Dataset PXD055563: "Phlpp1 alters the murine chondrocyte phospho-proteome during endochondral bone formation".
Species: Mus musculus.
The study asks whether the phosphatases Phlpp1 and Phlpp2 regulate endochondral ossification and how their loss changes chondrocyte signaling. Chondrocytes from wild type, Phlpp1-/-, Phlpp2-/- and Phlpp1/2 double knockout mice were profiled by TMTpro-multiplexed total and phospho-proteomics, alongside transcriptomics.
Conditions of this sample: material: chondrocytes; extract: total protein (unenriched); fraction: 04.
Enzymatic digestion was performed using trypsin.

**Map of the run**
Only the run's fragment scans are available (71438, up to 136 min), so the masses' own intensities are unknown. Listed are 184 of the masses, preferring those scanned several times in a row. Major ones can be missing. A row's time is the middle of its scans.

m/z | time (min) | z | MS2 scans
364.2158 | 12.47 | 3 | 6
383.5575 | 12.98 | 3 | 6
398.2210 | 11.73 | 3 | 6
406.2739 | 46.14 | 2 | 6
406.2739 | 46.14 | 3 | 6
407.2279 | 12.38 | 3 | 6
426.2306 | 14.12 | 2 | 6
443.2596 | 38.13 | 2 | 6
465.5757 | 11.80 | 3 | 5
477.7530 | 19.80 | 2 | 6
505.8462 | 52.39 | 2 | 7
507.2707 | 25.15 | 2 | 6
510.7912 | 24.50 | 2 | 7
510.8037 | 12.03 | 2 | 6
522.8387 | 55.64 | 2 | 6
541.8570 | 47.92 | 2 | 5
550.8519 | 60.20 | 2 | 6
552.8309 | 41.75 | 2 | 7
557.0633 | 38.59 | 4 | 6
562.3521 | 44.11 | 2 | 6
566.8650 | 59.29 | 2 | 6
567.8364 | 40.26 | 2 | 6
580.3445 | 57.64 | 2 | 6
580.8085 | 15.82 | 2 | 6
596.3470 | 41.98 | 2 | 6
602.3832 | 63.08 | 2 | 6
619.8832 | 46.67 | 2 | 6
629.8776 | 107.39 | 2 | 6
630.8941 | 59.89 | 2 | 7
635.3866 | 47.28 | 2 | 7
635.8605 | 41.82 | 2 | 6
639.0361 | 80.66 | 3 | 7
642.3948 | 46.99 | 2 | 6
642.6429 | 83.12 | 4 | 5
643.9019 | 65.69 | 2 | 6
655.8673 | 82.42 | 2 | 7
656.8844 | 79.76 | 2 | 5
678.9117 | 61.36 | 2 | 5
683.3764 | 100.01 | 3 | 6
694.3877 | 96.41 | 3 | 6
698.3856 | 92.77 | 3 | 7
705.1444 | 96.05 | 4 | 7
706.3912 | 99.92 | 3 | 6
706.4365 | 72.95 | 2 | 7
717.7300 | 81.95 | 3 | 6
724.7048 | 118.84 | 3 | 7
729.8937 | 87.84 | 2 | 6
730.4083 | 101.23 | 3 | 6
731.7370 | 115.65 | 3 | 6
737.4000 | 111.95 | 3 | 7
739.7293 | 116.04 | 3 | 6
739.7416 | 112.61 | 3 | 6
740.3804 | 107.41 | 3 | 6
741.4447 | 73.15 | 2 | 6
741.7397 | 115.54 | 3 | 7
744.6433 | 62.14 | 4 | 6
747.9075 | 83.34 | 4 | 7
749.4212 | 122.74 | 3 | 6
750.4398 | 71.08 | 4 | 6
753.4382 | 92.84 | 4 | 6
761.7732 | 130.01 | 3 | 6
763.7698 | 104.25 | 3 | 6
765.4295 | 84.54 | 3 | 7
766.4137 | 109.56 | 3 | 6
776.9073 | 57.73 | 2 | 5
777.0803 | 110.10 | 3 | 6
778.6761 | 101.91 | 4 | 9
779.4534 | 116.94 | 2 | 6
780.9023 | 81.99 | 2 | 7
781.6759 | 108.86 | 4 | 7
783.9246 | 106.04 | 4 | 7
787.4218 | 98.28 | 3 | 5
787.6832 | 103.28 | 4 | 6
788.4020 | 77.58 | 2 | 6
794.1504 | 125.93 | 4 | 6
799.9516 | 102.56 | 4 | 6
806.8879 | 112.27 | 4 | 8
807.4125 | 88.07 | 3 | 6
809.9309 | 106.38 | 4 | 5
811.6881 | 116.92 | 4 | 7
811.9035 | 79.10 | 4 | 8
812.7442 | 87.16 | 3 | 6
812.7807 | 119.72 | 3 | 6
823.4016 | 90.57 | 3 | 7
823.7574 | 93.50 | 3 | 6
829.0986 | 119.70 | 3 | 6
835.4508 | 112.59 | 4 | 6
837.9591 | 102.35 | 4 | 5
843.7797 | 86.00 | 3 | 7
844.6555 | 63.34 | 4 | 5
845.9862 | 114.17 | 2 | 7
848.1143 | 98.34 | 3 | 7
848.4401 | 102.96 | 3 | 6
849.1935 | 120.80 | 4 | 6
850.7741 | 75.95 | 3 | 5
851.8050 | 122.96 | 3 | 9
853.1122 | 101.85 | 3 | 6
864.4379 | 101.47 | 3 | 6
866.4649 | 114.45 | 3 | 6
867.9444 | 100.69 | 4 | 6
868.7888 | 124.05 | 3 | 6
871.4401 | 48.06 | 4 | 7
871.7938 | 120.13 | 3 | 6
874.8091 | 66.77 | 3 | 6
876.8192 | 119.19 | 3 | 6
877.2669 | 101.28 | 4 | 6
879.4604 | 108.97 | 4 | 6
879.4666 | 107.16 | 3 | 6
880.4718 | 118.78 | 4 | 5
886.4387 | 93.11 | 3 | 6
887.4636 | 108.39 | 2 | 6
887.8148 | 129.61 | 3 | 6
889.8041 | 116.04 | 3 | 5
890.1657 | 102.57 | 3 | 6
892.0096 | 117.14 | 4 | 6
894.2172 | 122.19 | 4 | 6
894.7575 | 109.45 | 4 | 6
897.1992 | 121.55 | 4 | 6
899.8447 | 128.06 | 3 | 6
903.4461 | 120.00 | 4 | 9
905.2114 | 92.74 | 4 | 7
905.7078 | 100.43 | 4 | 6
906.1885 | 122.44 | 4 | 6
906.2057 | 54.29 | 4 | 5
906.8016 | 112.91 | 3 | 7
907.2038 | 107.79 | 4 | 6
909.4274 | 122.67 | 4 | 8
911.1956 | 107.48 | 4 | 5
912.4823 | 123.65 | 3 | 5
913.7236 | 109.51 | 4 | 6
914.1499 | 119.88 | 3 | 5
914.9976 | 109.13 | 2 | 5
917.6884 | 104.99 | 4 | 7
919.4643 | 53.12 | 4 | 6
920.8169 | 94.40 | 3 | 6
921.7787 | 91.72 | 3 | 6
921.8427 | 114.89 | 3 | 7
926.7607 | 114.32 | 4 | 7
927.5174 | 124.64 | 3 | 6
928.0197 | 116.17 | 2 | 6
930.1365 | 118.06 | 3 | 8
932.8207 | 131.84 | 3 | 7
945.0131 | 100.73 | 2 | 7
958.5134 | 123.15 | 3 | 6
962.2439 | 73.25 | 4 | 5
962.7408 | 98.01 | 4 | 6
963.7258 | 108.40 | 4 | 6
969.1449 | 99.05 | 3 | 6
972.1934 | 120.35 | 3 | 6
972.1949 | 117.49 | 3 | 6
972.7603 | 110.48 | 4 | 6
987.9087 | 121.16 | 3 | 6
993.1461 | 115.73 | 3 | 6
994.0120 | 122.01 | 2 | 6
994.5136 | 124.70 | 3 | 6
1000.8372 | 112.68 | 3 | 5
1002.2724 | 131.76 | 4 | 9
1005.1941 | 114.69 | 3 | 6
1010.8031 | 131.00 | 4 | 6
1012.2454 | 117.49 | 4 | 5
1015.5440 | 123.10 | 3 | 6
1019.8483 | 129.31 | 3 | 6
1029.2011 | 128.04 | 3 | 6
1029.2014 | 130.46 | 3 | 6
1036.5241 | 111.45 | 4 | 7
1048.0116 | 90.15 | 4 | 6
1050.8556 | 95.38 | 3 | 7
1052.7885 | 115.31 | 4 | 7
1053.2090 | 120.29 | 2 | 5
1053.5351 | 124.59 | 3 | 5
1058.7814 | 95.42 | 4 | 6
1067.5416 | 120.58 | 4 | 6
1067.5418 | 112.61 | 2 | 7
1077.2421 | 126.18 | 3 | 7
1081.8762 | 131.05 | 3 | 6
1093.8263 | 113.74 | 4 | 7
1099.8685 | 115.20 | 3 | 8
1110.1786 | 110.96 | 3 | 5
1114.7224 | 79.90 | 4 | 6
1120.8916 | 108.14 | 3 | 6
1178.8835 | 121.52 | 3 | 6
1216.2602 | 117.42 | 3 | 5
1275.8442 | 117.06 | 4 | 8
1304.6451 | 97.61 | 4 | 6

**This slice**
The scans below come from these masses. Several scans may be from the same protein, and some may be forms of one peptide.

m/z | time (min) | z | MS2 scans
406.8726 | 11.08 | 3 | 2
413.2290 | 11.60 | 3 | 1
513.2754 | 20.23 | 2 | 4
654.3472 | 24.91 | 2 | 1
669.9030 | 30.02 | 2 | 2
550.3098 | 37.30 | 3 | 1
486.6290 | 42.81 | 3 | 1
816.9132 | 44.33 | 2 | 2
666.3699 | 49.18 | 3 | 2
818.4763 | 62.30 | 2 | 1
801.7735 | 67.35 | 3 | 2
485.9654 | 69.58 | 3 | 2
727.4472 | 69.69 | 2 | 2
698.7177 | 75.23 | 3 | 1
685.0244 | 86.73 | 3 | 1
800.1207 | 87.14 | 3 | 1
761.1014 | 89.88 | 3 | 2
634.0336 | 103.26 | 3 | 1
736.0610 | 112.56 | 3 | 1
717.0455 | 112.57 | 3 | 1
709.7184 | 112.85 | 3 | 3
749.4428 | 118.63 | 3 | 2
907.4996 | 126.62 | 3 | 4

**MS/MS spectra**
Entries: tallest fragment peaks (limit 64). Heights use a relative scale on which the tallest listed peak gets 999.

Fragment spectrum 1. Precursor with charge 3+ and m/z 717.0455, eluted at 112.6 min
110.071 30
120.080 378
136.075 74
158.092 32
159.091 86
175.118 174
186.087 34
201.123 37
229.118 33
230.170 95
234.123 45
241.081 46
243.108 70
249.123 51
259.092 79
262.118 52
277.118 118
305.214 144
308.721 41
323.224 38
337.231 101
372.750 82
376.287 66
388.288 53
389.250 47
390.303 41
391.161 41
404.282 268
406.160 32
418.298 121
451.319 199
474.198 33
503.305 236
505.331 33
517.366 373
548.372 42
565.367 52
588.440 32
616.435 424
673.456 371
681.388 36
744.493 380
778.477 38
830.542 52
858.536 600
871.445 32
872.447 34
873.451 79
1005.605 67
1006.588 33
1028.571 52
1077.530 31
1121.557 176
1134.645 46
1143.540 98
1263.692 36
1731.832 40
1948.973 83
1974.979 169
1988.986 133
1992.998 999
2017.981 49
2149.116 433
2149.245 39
Explained peaks:
immonium F: 120.080
y1-NH3: 158.092
immonium W: 159.091
y1: 175.118
intact tag: 305.214
y3: 389.250
a1: 390.303
b1: 418.298
b2: 565.367
b5: 778.477
b7: 1028.571
y9: 1121.557
y15: 1731.832
precursor: 2149.116
Top hit: (tmtpro)-LFVGGLDWSTTQETLR with a sodium ion in place of a proton (+21.982 Da); the site is not settled (40%); or other (60%)
From: DAZ-associated protein 1 (Dazap1, Q9JII5), if the peptide is right

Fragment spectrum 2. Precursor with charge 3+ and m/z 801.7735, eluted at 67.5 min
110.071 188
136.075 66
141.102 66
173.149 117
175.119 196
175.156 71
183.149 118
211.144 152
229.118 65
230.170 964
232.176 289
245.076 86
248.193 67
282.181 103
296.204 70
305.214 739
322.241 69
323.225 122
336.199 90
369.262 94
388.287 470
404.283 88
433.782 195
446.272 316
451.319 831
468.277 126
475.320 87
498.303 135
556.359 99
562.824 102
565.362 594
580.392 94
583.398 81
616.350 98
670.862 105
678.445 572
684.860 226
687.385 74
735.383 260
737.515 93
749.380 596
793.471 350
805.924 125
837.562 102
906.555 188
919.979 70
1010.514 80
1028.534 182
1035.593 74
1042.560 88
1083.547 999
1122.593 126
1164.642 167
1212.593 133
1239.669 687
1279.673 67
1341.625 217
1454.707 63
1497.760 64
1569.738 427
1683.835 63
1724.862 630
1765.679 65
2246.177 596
Explained peaks:
intact tag: 305.214
b1²⁺: 369.262
b2²⁺: 433.782
y1: 451.319
b3²⁺: 498.303
b4²⁺: 562.824
y2: 565.362
y3: 678.445
b6²⁺: 684.860
b1: 737.515
b7²⁺: 749.380
y4: 793.471
b8²⁺: 805.924
y5: 906.555
b10²⁺: 919.979
y6: 1035.593
y7: 1164.642
b5: 1239.669
y8: 1279.673
b7: 1497.760
Top hit: (tmtpro)-K(tmtpro)EEEDEELDLNK(tmtpro) (99%)
From: Wings apart-like protein homolog (Wapl, Q65Z40)

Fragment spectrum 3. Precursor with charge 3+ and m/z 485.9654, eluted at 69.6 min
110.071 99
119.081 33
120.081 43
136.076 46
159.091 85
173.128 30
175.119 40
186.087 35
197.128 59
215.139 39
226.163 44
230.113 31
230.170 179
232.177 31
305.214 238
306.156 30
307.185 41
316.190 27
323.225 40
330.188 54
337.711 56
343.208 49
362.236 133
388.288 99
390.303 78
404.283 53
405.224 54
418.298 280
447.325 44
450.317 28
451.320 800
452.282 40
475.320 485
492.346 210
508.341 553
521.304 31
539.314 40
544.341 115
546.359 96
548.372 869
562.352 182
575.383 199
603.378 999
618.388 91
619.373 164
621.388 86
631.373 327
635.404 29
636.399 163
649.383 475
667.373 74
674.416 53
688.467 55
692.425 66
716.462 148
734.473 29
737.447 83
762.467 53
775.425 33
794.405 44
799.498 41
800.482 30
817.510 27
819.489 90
Explained peaks:
y1²⁺: 226.163
intact tag: 305.214
y4-H2O²⁺: 337.711
b1: 362.236
a2: 447.325
y1: 451.320
b2: 475.320
b3-H2O: 544.341
y2: 548.372
b3: 562.352
a4: 621.388
b4-H2O: 631.373
y3: 635.404
b4: 649.383
y4-H2O: 674.416
y4: 692.425
a5: 734.473
b5: 762.467
b6: 819.489
Top hit: (tmtpro)-GLSSLGSPK(tmtpro) picked at isotope +2 (90%)
From: Surfeit locus protein 6 (Surf6, P70279)

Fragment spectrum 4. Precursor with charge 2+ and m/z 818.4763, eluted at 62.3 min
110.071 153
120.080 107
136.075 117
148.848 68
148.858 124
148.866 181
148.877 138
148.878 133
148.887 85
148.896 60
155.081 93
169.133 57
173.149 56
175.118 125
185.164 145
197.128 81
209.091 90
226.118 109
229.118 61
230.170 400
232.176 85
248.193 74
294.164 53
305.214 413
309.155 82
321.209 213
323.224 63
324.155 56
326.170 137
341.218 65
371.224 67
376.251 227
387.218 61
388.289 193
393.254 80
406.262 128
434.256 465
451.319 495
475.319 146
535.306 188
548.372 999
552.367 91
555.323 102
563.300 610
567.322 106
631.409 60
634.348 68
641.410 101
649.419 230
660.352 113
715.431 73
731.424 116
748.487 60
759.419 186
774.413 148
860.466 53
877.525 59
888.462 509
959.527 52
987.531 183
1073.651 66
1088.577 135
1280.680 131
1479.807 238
Explained peaks:
int PV-CO: 169.133
int PV: 197.128
int VE: 229.118
intact tag: 305.214
int EPV: 326.170
a1: 406.262
b1: 434.256
y1: 451.319
a2: 535.306
y2: 548.372
b2: 563.300
y3-H2O: 631.409
y3: 649.419
b3: 660.352
a4: 731.424
y4: 748.487
b4: 759.419
a5: 860.466
y5: 877.525
b5: 888.462
b6: 987.531
y7: 1073.651
b7: 1088.577
Top hit: (tmtpro)-EEPVEVTPK(tmtpro) (99%)
From: Surfeit locus protein 6 (Surf6, P70279)

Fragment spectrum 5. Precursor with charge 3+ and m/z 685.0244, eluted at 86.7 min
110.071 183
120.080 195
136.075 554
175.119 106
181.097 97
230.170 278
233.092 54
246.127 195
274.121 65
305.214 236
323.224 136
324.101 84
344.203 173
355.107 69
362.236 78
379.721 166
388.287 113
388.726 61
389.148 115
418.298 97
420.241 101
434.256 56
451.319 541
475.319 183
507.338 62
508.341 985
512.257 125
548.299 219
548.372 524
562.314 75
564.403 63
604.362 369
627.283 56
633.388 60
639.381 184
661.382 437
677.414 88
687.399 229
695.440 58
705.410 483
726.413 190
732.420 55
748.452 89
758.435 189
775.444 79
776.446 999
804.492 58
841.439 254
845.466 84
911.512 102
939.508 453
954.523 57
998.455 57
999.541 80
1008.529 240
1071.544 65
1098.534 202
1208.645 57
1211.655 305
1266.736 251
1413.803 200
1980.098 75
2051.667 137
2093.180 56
Explained peaks:
immonium Y: 136.075
int C(cam)I-CO: 246.127
int C(cam)I: 274.121
intact tag: 305.214
int YC(cam): 324.101
b1: 362.236
int C(cam)ID: 389.148
y1: 451.319
b2: 475.319
y2: 508.341
b3: 604.362
y3: 639.381
a4: 677.414
b4-H2O: 687.399
b4: 705.410
y4: 726.413
a5: 748.452
b5-H2O: 758.435
b5: 776.446
y5: 841.439
a6: 911.512
b6: 939.508
y6: 954.523
Top hit: (tmtpro)-GLETAYC(cam)IDSMGK(tmtpro) (99%)
From: N-acetylgalactosaminyltransferase 7 (Galnt7, Q80VA0)

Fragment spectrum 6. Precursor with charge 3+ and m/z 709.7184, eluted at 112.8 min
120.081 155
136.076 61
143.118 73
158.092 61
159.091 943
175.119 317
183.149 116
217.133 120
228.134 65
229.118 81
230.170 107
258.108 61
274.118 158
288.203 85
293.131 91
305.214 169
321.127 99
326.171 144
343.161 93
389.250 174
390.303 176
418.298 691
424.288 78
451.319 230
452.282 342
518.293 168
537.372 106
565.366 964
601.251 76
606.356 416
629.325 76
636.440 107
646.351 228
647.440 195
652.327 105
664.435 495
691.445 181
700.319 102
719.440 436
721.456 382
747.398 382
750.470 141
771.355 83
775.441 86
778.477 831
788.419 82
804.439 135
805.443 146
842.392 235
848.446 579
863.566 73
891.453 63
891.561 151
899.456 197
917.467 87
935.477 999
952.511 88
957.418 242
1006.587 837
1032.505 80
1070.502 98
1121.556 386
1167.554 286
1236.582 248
Explained peaks:
immonium F: 120.081
y1-NH3: 158.092
immonium W: 159.091
y1: 175.119
int GGL: 228.134
int LD: 229.118
int QE: 258.108
int WS: 274.118
y2: 288.203
intact tag: 305.214
int GGLD: 343.161
y3: 389.250
a1: 390.303
b1: 418.298
y4: 518.293
a2: 537.372
b2: 565.366
y5-NH3: 629.325
a3: 636.440
y5: 646.351
b3: 664.435
b4: 721.456
y6: 747.398
b5: 778.477
y7: 848.446
a6: 863.566
b6: 891.561
y8-H2O: 917.467
y8: 935.477
b7: 1006.587
y9: 1121.556
y10: 1236.582
Top hit: (tmtpro)-LFVGGLDWSTTQETLR (99%)
From: DAZ-associated protein 1 (Dazap1, Q9JII5)

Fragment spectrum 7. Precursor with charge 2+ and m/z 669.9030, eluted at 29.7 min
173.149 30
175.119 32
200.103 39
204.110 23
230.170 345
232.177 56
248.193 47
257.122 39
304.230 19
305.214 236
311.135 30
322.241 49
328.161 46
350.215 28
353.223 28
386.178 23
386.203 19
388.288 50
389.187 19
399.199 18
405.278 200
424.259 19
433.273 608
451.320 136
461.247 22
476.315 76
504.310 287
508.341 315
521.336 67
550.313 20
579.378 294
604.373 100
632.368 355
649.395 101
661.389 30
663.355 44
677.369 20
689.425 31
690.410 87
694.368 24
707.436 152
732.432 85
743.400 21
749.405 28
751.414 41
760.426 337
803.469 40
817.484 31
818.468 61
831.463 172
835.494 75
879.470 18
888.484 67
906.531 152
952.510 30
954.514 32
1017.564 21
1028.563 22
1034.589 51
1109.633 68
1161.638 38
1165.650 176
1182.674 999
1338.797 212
Explained peaks:
int AQ: 200.103
int QQ: 257.122
intact tag: 305.214
int AQQ: 328.161
int AQQA: 399.199
a1: 405.278
b1: 433.273
y1: 451.320
a2: 476.315
b2: 504.310
y2: 508.341
y3: 579.378
a3: 604.373
b3: 632.368
precursor-NH3²⁺: 661.389
y4-H2O: 689.425
y4-NH3: 690.410
y4: 707.436
a4: 732.432
b4-NH3: 743.400
b4: 760.426
a5: 803.469
y5-NH3: 818.468
b5: 831.463
y5: 835.494
b6: 888.484
y6: 906.531
precursor: 1338.797
Top hit: (tmtpro)-QAQQAGK(tmtpro) (99%)
From: Enhancer of rudimentary homolog (Erh, P84089)

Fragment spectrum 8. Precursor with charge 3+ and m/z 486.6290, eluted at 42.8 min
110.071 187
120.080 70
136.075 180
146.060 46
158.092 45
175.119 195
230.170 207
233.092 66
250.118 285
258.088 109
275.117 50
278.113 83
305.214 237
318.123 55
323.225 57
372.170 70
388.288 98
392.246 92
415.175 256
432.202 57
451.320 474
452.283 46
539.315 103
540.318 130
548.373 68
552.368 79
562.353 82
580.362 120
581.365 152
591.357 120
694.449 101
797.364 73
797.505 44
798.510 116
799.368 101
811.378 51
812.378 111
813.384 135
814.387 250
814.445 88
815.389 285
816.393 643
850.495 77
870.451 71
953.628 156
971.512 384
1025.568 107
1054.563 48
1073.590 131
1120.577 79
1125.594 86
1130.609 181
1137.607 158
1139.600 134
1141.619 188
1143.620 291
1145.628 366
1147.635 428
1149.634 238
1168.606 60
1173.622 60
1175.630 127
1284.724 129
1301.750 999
Explained peaks:
immonium F: 120.080
intact tag: 305.214
y1: 451.320
b1: 452.283
y2: 552.368
b2-NH3: 591.357
y5: 850.495
Top hit: (tmtpro)-FRPSNTK(tmtpro) (90%)
From: Wings apart-like protein homolog (Wapl, Q65Z40)

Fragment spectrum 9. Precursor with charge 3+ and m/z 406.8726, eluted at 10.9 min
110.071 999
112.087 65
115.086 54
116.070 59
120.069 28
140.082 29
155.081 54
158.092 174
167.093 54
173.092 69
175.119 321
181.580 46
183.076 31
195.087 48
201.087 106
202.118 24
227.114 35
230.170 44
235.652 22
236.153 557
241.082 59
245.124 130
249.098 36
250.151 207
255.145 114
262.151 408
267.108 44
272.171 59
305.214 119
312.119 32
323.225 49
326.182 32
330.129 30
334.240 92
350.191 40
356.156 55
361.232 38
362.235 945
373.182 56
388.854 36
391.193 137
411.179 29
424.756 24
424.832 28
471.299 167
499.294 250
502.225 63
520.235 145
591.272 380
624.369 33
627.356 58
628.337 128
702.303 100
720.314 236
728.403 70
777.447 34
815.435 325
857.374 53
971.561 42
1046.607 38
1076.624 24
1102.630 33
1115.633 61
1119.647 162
Explained peaks: no assignments
Top hit: unknown

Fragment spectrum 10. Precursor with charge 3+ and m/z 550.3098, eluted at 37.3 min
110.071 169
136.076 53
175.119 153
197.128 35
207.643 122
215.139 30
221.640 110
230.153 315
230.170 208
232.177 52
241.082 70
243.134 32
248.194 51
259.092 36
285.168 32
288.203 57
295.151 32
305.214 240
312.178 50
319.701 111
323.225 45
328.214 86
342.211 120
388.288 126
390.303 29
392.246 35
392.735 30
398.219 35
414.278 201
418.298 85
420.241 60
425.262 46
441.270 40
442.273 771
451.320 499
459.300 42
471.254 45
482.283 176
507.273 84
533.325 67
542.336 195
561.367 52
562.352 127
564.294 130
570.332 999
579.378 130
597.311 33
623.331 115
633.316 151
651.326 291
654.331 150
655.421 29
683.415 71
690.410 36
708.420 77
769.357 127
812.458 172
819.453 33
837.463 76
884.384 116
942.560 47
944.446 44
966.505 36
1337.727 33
Explained peaks:
immonium H: 110.071
int LE-CO: 215.139
b1²⁺: 221.640
int EE-H2O: 241.082
int LE: 243.134
int EE: 259.092
intact tag: 305.214
b3²⁺: 342.211
b4-NH3²⁺: 398.219
a1: 414.278
b1: 442.273
y1: 451.320
b5²⁺: 471.254
a2: 542.336
y2-H2O: 561.367
y2-NH3: 562.352
b2: 570.332
y2: 579.378
a3: 655.421
b3: 683.415
y3-H2O: 690.410
y3: 708.420
b4: 812.458
y4-H2O: 819.453
y4: 837.463
y5: 966.505
Top hit: (tmtpro)-HQLEEEQK(tmtpro) (99%)
From: Targeting protein for Xklp2 (Tpx2, A2APB8)

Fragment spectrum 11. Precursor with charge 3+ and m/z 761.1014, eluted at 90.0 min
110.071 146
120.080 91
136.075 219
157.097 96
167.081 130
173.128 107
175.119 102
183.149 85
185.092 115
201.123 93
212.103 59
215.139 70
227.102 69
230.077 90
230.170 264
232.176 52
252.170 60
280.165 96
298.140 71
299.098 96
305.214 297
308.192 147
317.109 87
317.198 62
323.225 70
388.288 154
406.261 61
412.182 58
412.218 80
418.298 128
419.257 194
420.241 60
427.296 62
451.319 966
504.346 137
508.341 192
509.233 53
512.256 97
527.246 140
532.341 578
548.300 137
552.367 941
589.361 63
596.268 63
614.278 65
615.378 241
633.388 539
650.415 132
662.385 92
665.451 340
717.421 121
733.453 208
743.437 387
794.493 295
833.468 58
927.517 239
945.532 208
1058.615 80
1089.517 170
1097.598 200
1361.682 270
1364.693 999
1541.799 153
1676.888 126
Explained peaks:
int PS-CO: 157.097
int PS-H2O: 167.081
int SI-CO: 173.128
int PS: 185.092
int SI: 201.123
int LT: 215.139
int ND: 230.077
int NDS-H2O: 299.098
intact tag: 305.214
int NDS: 317.109
int PSIN: 412.218
b2: 419.257
y1: 451.319
a3: 504.346
int PSIND: 527.246
b3: 532.341
y2: 552.367
int PSINDS: 614.278
b4-H2O: 615.378
b4: 633.388
y3: 665.451
b5-H2O: 743.437
y4: 794.493
b7-H2O: 927.517
b7: 945.532
b8: 1058.615
Top hit: (tmtpro)-GGLTQPSINDSLEITK(tmtpro) (99%)
From: Cell division cycle protein 27 homolog (Cdc27, A2A6Q5)

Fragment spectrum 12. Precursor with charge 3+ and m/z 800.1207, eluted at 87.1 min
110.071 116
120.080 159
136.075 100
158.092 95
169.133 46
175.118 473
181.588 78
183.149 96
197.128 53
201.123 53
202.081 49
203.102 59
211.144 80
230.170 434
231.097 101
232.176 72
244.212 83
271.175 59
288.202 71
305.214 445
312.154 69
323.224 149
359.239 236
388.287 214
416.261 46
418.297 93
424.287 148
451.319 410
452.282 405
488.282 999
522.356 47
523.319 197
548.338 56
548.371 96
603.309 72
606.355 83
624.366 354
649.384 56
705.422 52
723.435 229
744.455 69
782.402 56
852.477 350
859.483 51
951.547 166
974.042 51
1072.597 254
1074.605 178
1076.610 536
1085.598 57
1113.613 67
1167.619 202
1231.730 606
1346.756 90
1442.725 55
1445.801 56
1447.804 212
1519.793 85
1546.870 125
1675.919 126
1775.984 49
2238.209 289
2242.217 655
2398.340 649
Explained peaks:
immonium F: 120.080
y1-NH3: 158.092
int PV-CO: 169.133
y1: 175.118
int PV: 197.128
int TV: 201.123
y2-NH3: 271.175
y2: 288.202
intact tag: 305.214
int PVD: 312.154
y3: 359.239
a1: 424.287
b1: 452.282
y4: 488.282
b2: 523.319
int DK(tmtpro): 548.338
y5: 603.309
b3-H2O: 606.355
b3: 624.366
int TDK(tmtpro): 649.384
b4-H2O: 705.422
b4: 723.435
int DK(tmtpro)PV: 744.455
y7-NH3: 782.402
b5: 852.477
b6: 951.547
y15²⁺: 974.042
b8: 1167.619
y8: 1231.730
y9: 1346.756
y10: 1447.804
y11: 1546.870
y12: 1675.919
precursor: 2398.340
Top hit: (tmtpro)-FATVEVTDK(tmtpro)PVDEALR (99%)
From: Heme-binding protein 1 (Hebp1, A0A140T8J4)

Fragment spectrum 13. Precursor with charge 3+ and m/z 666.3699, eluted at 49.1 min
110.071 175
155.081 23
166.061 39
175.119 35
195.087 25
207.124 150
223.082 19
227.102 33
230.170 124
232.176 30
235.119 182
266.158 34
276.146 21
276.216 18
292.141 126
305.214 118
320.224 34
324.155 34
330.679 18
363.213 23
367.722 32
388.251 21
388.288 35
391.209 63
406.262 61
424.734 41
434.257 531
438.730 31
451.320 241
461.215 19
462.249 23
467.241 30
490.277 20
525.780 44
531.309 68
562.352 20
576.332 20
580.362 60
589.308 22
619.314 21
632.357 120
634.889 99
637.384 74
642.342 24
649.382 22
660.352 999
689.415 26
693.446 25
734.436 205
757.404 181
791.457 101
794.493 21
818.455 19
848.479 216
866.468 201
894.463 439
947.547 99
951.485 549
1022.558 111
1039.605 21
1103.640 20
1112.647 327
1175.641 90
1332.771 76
Explained peaks:
immonium H: 110.071
int GP: 155.081
int HG: 195.087
int PH-CO: 207.124
int PE: 227.102
int PH: 235.119
int PHG: 292.141
intact tag: 305.214
int PEP: 324.155
y4²⁺: 367.722
int PHGV: 391.209
a1: 406.262
b1: 434.257
b5-H2O²⁺: 438.730
y1: 451.320
int PEPH: 461.215
b6-H2O²⁺: 467.241
int PHGVV: 490.277
b7²⁺: 525.780
b2: 531.309
y2-H2O: 562.352
y2: 580.362
a3: 632.357
y3: 637.384
b3-H2O: 642.342
b3: 660.352
y4: 734.436
b4: 757.404
y5: 791.457
y6: 848.479
a5: 866.468
b5: 894.463
y7: 947.547
b6: 951.485
y9: 1103.640
Top hit: (tmtpro)-EPEPHGVVGGPGEK(tmtpro) (99%)
From: N-acetylgalactosaminyltransferase 7 (Galnt7, Q80VA0)

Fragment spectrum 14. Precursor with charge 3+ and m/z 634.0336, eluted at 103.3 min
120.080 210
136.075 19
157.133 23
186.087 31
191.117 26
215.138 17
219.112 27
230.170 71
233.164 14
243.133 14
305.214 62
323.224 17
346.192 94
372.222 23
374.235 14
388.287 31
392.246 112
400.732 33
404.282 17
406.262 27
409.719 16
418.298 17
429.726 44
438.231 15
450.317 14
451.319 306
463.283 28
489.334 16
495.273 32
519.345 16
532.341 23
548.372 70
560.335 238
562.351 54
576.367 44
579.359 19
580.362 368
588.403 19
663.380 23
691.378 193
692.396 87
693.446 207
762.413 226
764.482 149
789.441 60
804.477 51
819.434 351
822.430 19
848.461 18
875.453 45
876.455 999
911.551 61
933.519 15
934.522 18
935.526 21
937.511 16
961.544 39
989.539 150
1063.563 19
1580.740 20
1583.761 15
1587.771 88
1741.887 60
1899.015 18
Explained peaks:
immonium F: 120.080
int AGG: 186.087
int FA-CO: 191.117
int IE-CO: 215.138
int FA: 219.112
int IE: 243.133
intact tag: 305.214
y4-NH3²⁺: 374.235
b1: 392.246
y1: 451.319
a3: 532.341
b3: 560.335
y2-H2O: 562.351
y2: 580.362
a4: 663.380
b4: 691.378
y3: 693.446
b5: 762.413
y4: 764.482
b6: 819.434
a7: 848.461
b7: 876.455
y5: 911.551
a8: 961.544
b8: 989.539
Top hit: (tmtpro)-SPAMAGGLFAIEK(tmtpro) (99%)
From: N-acetylgalactosaminyltransferase 7 (Galnt7, Q80VA0)

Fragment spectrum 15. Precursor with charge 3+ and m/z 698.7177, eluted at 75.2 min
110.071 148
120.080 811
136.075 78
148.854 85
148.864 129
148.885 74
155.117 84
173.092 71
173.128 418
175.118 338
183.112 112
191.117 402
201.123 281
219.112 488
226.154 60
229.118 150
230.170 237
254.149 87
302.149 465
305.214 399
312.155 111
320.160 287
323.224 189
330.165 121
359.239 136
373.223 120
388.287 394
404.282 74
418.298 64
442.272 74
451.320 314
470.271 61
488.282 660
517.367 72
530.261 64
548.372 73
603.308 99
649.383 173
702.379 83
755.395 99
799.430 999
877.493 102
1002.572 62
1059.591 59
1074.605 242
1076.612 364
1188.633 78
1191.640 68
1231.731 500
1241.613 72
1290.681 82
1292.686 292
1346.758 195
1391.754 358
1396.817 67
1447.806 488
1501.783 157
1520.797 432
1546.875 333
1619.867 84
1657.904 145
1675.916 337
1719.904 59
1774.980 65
Compared with scan 12, this peptide measures about 304.21 Da lighter. Shared peaks include that scan's y3, y4, y5, y8, y9, y10, y11 and y12. Shifted by that mass: scan 12's b2 to 219.112, b3 to 320.160.
Explained peaks:
immonium F: 120.080
int AT: 173.092
int TV-CO: 173.128
y1: 175.118
int TV-H2O: 183.112
a2: 191.117
int TV: 201.123
b2: 219.112
int VE: 229.118
b3-H2O: 302.149
intact tag: 305.214
int PVD: 312.155
b3: 320.160
int TVE: 330.165
y3: 359.239
y4-H2O: 470.271
y4: 488.282
b5-H2O: 530.261
y5: 603.308
int TDK(tmtpro): 649.383
y6: 702.379
y7: 799.430
y8: 1231.731
y9: 1346.758
y10: 1447.806
y11: 1546.875
y12-H2O: 1657.904
y12: 1675.916
y13: 1774.980
Top hit: FATVEVTDK(tmtpro)PVDEALR (99%)
From: Heme-binding protein 1 (Hebp1, A0A140T8J4)

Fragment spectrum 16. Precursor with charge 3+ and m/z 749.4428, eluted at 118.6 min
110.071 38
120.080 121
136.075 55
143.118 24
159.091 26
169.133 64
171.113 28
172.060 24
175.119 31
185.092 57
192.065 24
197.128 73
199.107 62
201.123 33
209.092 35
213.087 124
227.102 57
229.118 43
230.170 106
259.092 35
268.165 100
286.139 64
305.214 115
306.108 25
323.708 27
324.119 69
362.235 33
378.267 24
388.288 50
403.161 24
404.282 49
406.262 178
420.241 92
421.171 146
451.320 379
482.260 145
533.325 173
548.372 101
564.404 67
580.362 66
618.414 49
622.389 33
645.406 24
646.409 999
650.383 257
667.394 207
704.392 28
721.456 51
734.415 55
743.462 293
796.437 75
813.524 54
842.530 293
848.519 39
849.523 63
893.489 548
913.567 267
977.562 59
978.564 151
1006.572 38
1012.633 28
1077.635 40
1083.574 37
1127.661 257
Explained peaks:
int VA-CO: 143.118
int PV-CO: 169.133
int VA: 171.113
int PV: 197.128
int PE-CO: 199.107
int DI-CO: 201.123
int PE-H2O: 209.092
int PE: 227.102
int DI: 229.118
int PVA: 268.165
int AVD: 286.139
intact tag: 305.214
b1: 420.241
y1: 451.320
int PVAVD: 482.260
b2: 533.325
y2: 580.362
a3: 618.414
b3: 646.409
y3: 667.394
b4: 743.462
y4: 796.437
b5: 842.530
y5: 893.489
b6: 913.567
y6: 1006.572
b7: 1012.633
b8: 1127.661
Top hit: (tmtpro)-DLLPVAVDILPESEK(tmtpro) (99%)
From: Snf2-related CREBBP activator protein (Srcap, A0A087WQ44)

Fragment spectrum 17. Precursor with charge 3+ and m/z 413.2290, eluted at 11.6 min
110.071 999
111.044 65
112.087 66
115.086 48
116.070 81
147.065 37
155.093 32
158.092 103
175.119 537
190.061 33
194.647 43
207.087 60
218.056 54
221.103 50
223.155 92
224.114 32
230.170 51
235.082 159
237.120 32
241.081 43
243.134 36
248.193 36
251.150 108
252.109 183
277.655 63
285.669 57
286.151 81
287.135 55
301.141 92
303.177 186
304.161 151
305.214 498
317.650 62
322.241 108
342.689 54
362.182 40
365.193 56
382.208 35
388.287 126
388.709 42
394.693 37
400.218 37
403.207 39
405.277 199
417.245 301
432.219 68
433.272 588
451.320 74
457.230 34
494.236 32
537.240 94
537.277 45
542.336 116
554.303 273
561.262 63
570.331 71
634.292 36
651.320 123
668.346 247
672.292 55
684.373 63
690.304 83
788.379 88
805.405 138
Explained peaks:
immonium H: 110.071
immonium R-NH3: 112.087
y1-NH3: 158.092
y1: 175.119
int HL-CO: 223.155
int HN-CO: 224.114
int LE: 243.134
int HL: 251.150
int HN: 252.109
y4²⁺: 277.655
b2²⁺: 285.669
y2-H2O: 286.151
y2-NH3: 287.135
y2: 304.161
intact tag: 305.214
b3²⁺: 342.689
int NHL: 365.193
y6-NH3²⁺: 394.693
y3-NH3: 400.218
y6²⁺: 403.207
a1: 405.277
y3: 417.245
b1: 433.272
int NHLE: 494.236
y4-NH3: 537.277
a2: 542.336
y4: 554.303
b2: 570.331
y5-NH3: 651.320
y5: 668.346
b3: 684.373
y6-NH3: 788.379
y6: 805.405
Top hit: (tmtpro)-QHNHLER (99%)
From: Oxysterol-binding protein 1 (Osbp, Q3B7Z2)

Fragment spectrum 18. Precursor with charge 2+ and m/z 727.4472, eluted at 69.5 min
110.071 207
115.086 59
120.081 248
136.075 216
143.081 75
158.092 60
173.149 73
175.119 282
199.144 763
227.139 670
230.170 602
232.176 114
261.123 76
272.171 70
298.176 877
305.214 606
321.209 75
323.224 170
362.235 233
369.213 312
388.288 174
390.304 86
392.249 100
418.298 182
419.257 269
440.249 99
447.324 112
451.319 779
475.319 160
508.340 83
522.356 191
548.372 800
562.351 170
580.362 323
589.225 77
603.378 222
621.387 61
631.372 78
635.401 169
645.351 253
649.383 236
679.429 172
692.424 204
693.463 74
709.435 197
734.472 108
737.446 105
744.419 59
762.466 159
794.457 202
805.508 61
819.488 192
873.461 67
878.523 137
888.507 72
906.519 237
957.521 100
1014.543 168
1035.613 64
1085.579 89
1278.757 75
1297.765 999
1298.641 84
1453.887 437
Explained peaks:
intact tag: 305.214
b1: 362.235
a2: 447.324
y1: 451.319
b2: 475.319
y2: 548.372
b3: 562.351
a4: 621.387
b4-H2O: 631.372
y3: 635.401
b4: 649.383
y4: 692.424
a5: 734.472
b5: 762.466
y5: 805.508
b6: 819.488
a7: 878.523
b7-H2O: 888.507
b7: 906.519
precursor: 1453.887
Top hit: (tmtpro)-GLSSLGSPK(tmtpro) (99%)
From: Surfeit locus protein 6 (Surf6, P70279)

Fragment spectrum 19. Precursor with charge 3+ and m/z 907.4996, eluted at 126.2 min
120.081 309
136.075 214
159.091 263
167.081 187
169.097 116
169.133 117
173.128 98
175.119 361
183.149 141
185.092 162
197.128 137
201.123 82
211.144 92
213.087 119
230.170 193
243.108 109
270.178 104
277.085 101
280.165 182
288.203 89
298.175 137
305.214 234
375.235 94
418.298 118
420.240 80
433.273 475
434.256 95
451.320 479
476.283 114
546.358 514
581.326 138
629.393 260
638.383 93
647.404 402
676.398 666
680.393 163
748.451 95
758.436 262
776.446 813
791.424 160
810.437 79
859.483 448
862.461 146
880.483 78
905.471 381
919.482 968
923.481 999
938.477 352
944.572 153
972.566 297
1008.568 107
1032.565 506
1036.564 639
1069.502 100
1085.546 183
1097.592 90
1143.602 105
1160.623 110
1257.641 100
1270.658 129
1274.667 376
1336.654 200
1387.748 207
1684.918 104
Explained peaks:
int PS-H2O: 167.081
int SI-CO: 173.128
y1: 175.119
int LP-CO: 183.149
int PS: 185.092
int SI: 201.123
int LP: 211.144
int NQ: 243.108
int EM(ox): 277.085
int LPS-H2O: 280.165
y2: 288.203
int LPS: 298.175
intact tag: 305.214
y3: 375.235
b1: 433.273
y4: 476.283
b2: 546.358
b3-H2O: 629.393
b3: 647.404
y6: 676.398
a4: 748.451
b4-H2O: 758.436
b4: 776.446
y7: 791.424
b5-CH4SO: 859.483
y8: 862.461
b5-H2O: 905.471
y9: 919.482
b5: 923.481
b6-CH4SO: 972.566
a6: 1008.568
y10: 1032.565
b6: 1036.564
y11-NH3: 1143.602
y11: 1160.623
y12-NH3: 1257.641
y12: 1274.667
y13: 1387.748
y16: 1684.918
Top hit: (tmtpro)-QLTEM(ox)LPSILNQLGADSLTSLR (99%)
From: Transcription factor BTF3 (Btf3, Q64152)

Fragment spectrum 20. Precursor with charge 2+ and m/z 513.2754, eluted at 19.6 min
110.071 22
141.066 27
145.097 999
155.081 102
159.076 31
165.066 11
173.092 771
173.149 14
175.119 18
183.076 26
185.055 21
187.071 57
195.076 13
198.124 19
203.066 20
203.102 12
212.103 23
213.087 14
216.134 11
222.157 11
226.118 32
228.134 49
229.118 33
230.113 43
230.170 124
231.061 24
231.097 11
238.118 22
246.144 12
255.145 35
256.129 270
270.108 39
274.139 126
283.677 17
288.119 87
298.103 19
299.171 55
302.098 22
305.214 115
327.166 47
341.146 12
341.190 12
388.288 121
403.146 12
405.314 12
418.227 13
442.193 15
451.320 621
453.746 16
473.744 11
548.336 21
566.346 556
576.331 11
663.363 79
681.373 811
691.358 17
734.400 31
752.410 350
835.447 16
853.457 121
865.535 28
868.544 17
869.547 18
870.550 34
Explained peaks:
a2: 145.097
b2-H2O: 155.081
int AD-CO: 159.076
b2: 173.092
int AD: 187.071
int DD-CO: 203.066
int DD: 231.061
a3: 246.144
b3-H2O: 256.129
int TAD-H2O: 270.108
b3: 274.139
int TAD: 288.119
int ADD: 302.098
intact tag: 305.214
b4-H2O: 327.166
int TADD: 403.146
y5-H2O²⁺: 418.227
b5-H2O: 442.193
y1: 451.320
y6-H2O²⁺: 453.746
y2-H2O: 548.336
y2: 566.346
y3-H2O: 663.363
y3: 681.373
y4-H2O: 734.400
y4: 752.410
y5-H2O: 835.447
y5: 853.457
Top hit: TATADDK(tmtpro) (99%)
From: Transcription factor BTF3 (Btf3, Q64152) (or a close relative)

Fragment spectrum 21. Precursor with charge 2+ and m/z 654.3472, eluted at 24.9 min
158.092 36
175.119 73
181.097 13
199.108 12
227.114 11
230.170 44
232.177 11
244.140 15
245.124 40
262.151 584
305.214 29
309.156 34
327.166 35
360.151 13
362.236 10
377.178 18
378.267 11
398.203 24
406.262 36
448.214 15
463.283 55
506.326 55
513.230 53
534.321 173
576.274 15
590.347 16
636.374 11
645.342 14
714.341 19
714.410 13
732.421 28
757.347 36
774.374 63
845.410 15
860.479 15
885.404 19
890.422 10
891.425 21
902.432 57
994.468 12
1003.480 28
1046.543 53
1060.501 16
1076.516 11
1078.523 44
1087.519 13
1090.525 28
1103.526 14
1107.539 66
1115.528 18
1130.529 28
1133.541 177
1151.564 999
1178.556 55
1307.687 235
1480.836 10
Explained peaks:
y1-NH3: 158.092
y1: 175.119
int PT-H2O: 181.097
int PT: 199.108
y2-H2O: 244.140
y2-NH3: 245.124
y2: 262.151
intact tag: 305.214
int PTQ-H2O: 309.156
int PTQ: 327.166
y3-NH3: 360.151
y3: 377.178
a1: 378.267
int APTQ: 398.203
b1: 406.262
y4: 448.214
b2: 463.283
a3: 506.326
int PTQAD: 513.230
b3: 534.321
y5: 576.274
precursor-H2O²⁺: 645.342
b5-H2O: 714.410
b5: 732.421
y7-NH3: 757.347
y7: 774.374
y8: 845.410
b6: 860.479
y9-NH3: 885.404
y9: 902.432
b8: 1046.543
precursor: 1307.687
Top hit: (tmtpro)-TGAPTQADSR (99%)
From: Transcription factor BTF3 (Btf3, Q64152)

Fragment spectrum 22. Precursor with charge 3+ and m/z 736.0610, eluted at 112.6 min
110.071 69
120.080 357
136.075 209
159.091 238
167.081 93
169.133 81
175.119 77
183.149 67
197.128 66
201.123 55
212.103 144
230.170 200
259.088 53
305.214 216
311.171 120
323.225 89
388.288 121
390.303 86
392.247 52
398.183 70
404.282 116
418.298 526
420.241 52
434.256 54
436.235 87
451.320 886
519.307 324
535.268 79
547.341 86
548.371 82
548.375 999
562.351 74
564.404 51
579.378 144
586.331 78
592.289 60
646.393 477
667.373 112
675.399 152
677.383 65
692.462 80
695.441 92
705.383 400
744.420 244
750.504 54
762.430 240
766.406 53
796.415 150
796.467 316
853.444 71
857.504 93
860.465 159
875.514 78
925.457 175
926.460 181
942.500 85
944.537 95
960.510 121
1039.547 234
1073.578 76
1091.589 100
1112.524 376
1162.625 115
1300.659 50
Explained peaks:
immonium F: 120.080
y1: 175.119
intact tag: 305.214
a1: 390.303
b1: 418.298
y5-CH4SO: 586.331
b3: 646.393
y7-CH4SO: 796.467
y7: 860.465
y9-CH4SO: 1039.547
y11-CH4SO: 1300.659
Top hit: (tmtpro)-IPMPVNFNEPLSM(ox)LQR (90%)
From: Oxysterol-binding protein 1 (Osbp, Q3B7Z2) (or a close relative)

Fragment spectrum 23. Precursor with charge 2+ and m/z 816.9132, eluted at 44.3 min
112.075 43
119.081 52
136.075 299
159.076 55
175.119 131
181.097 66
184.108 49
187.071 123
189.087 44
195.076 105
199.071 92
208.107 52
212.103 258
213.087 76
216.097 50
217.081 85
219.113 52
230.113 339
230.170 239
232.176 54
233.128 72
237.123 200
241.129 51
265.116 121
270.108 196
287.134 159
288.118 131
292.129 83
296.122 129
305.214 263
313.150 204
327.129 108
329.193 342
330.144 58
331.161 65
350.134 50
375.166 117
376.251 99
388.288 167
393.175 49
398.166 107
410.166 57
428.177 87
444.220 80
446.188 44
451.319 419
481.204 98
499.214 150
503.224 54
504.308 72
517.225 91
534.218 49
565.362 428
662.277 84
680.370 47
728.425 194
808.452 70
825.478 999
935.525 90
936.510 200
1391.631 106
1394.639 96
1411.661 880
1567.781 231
Explained peaks:
immonium Y: 136.075
a2: 159.076
b2: 187.071
b3-H2O: 270.108
b3: 288.118
intact tag: 305.214
int TQT-H2O: 313.150
int TQT: 331.161
int PYN: 375.166
int QTY: 393.175
b4-H2O: 398.166
int DTQT: 446.188
y1: 451.319
b5-H2O: 499.214
int QPYN: 503.224
b5: 517.225
y2: 565.362
b6-H2O: 662.277
y3: 728.425
y4-NH3: 808.452
y4: 825.478
y5-NH3: 936.510
Top hit: ADTQTYQPYNK(tmtpro) (99%)
From: Enhancer of rudimentary homolog (Erh, P84089)

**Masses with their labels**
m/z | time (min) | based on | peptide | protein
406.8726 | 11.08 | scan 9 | no label | -
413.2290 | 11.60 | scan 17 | (tmtpro)-QHNHLER | Osbp
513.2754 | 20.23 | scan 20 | TATADDK(tmtpro) | Btf3 (or a close relative)
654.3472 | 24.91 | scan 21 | (tmtpro)-TGAPTQADSR | Btf3
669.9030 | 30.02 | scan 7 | (tmtpro)-QAQQAGK(tmtpro) | Erh
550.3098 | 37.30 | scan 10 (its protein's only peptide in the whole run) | (tmtpro)-HQLEEEQK(tmtpro) | Tpx2 (rests on one peptide)
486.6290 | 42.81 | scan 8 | (tmtpro)-FRPSNTK(tmtpro) | Wapl
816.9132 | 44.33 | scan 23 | ADTQTYQPYNK(tmtpro) | Erh
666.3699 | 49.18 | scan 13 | (tmtpro)-EPEPHGVVGGPGEK(tmtpro) | Galnt7
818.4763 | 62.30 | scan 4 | (tmtpro)-EEPVEVTPK(tmtpro) | Surf6
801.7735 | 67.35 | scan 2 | (tmtpro)-K(tmtpro)EEEDEELDLNK(tmtpro) | Wapl
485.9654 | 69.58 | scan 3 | (tmtpro)-GLSSLGSPK(tmtpro) picked at isotope +2 | Surf6
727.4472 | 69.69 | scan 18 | (tmtpro)-GLSSLGSPK(tmtpro) | Surf6
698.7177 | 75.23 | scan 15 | FATVEVTDK(tmtpro)PVDEALR | Hebp1
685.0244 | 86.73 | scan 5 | (tmtpro)-GLETAYC(cam)IDSMGK(tmtpro) | Galnt7
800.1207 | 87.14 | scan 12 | (tmtpro)-FATVEVTDK(tmtpro)PVDEALR | Hebp1
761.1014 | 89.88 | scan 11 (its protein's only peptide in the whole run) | (tmtpro)-GGLTQPSINDSLEITK(tmtpro) | Cdc27 (rests on one peptide)
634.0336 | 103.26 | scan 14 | (tmtpro)-SPAMAGGLFAIEK(tmtpro) | Galnt7
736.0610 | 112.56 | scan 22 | (tmtpro)-IPMPVNFNEPLSM(ox)LQR | Osbp (or a close relative)
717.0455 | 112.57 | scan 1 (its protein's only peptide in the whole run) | (tmtpro)-LFVGGLDWSTTQETLR with a sodium ion in place of a proton (+21.982 Da) (unlocalised) (only a guess) | Dazap1, if the peptide is right (rests on one peptide)
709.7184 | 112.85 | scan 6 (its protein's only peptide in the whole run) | (tmtpro)-LFVGGLDWSTTQETLR | Dazap1 (rests on one peptide)
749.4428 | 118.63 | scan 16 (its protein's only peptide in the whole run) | (tmtpro)-DLLPVAVDILPESEK(tmtpro) | Srcap (rests on one peptide)
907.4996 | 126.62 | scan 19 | (tmtpro)-QLTEM(ox)LPSILNQLGADSLTSLR | Btf3

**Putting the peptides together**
- Scans 2 and 8: 2 peptides of Wings apart-like protein homolog (Wapl, Q65Z40). These scans cover residues 421-427 and 1106-1117 of its 1200 residues.
- Scans 3, 4 and 18: 2 peptides of Surfeit locus protein 6 (Surf6, P70279). These scans cover residues 91-99 and 173-181 of its 355 residues.
- Scans 5, 13 and 14: 3 peptides of N-acetylgalactosaminyltransferase 7 (Galnt7, Q80VA0). These scans cover residues 139-152, 384-396 and 539-551 of its 657 residues.
- Scans 7 and 23: 2 peptides of Enhancer of rudimentary homolog (Erh, P84089). These scans cover residues 74-84 and 98-104 of its 104 residues.
- Scans 17 and 22: 2 peptides of Oxysterol-binding protein 1 (Osbp, Q3B7Z2). These scans cover residues 312-318 and 432-447 of its 805 residues. 1 of the peptides could also come from a close relative.
- Scans 19, 20 and 21: 3 peptides of Transcription factor BTF3 (Btf3, Q64152). These scans cover residues 4-13, 78-84 and 140-161 of its 204 residues. 1 of the peptides could also come from a close relative.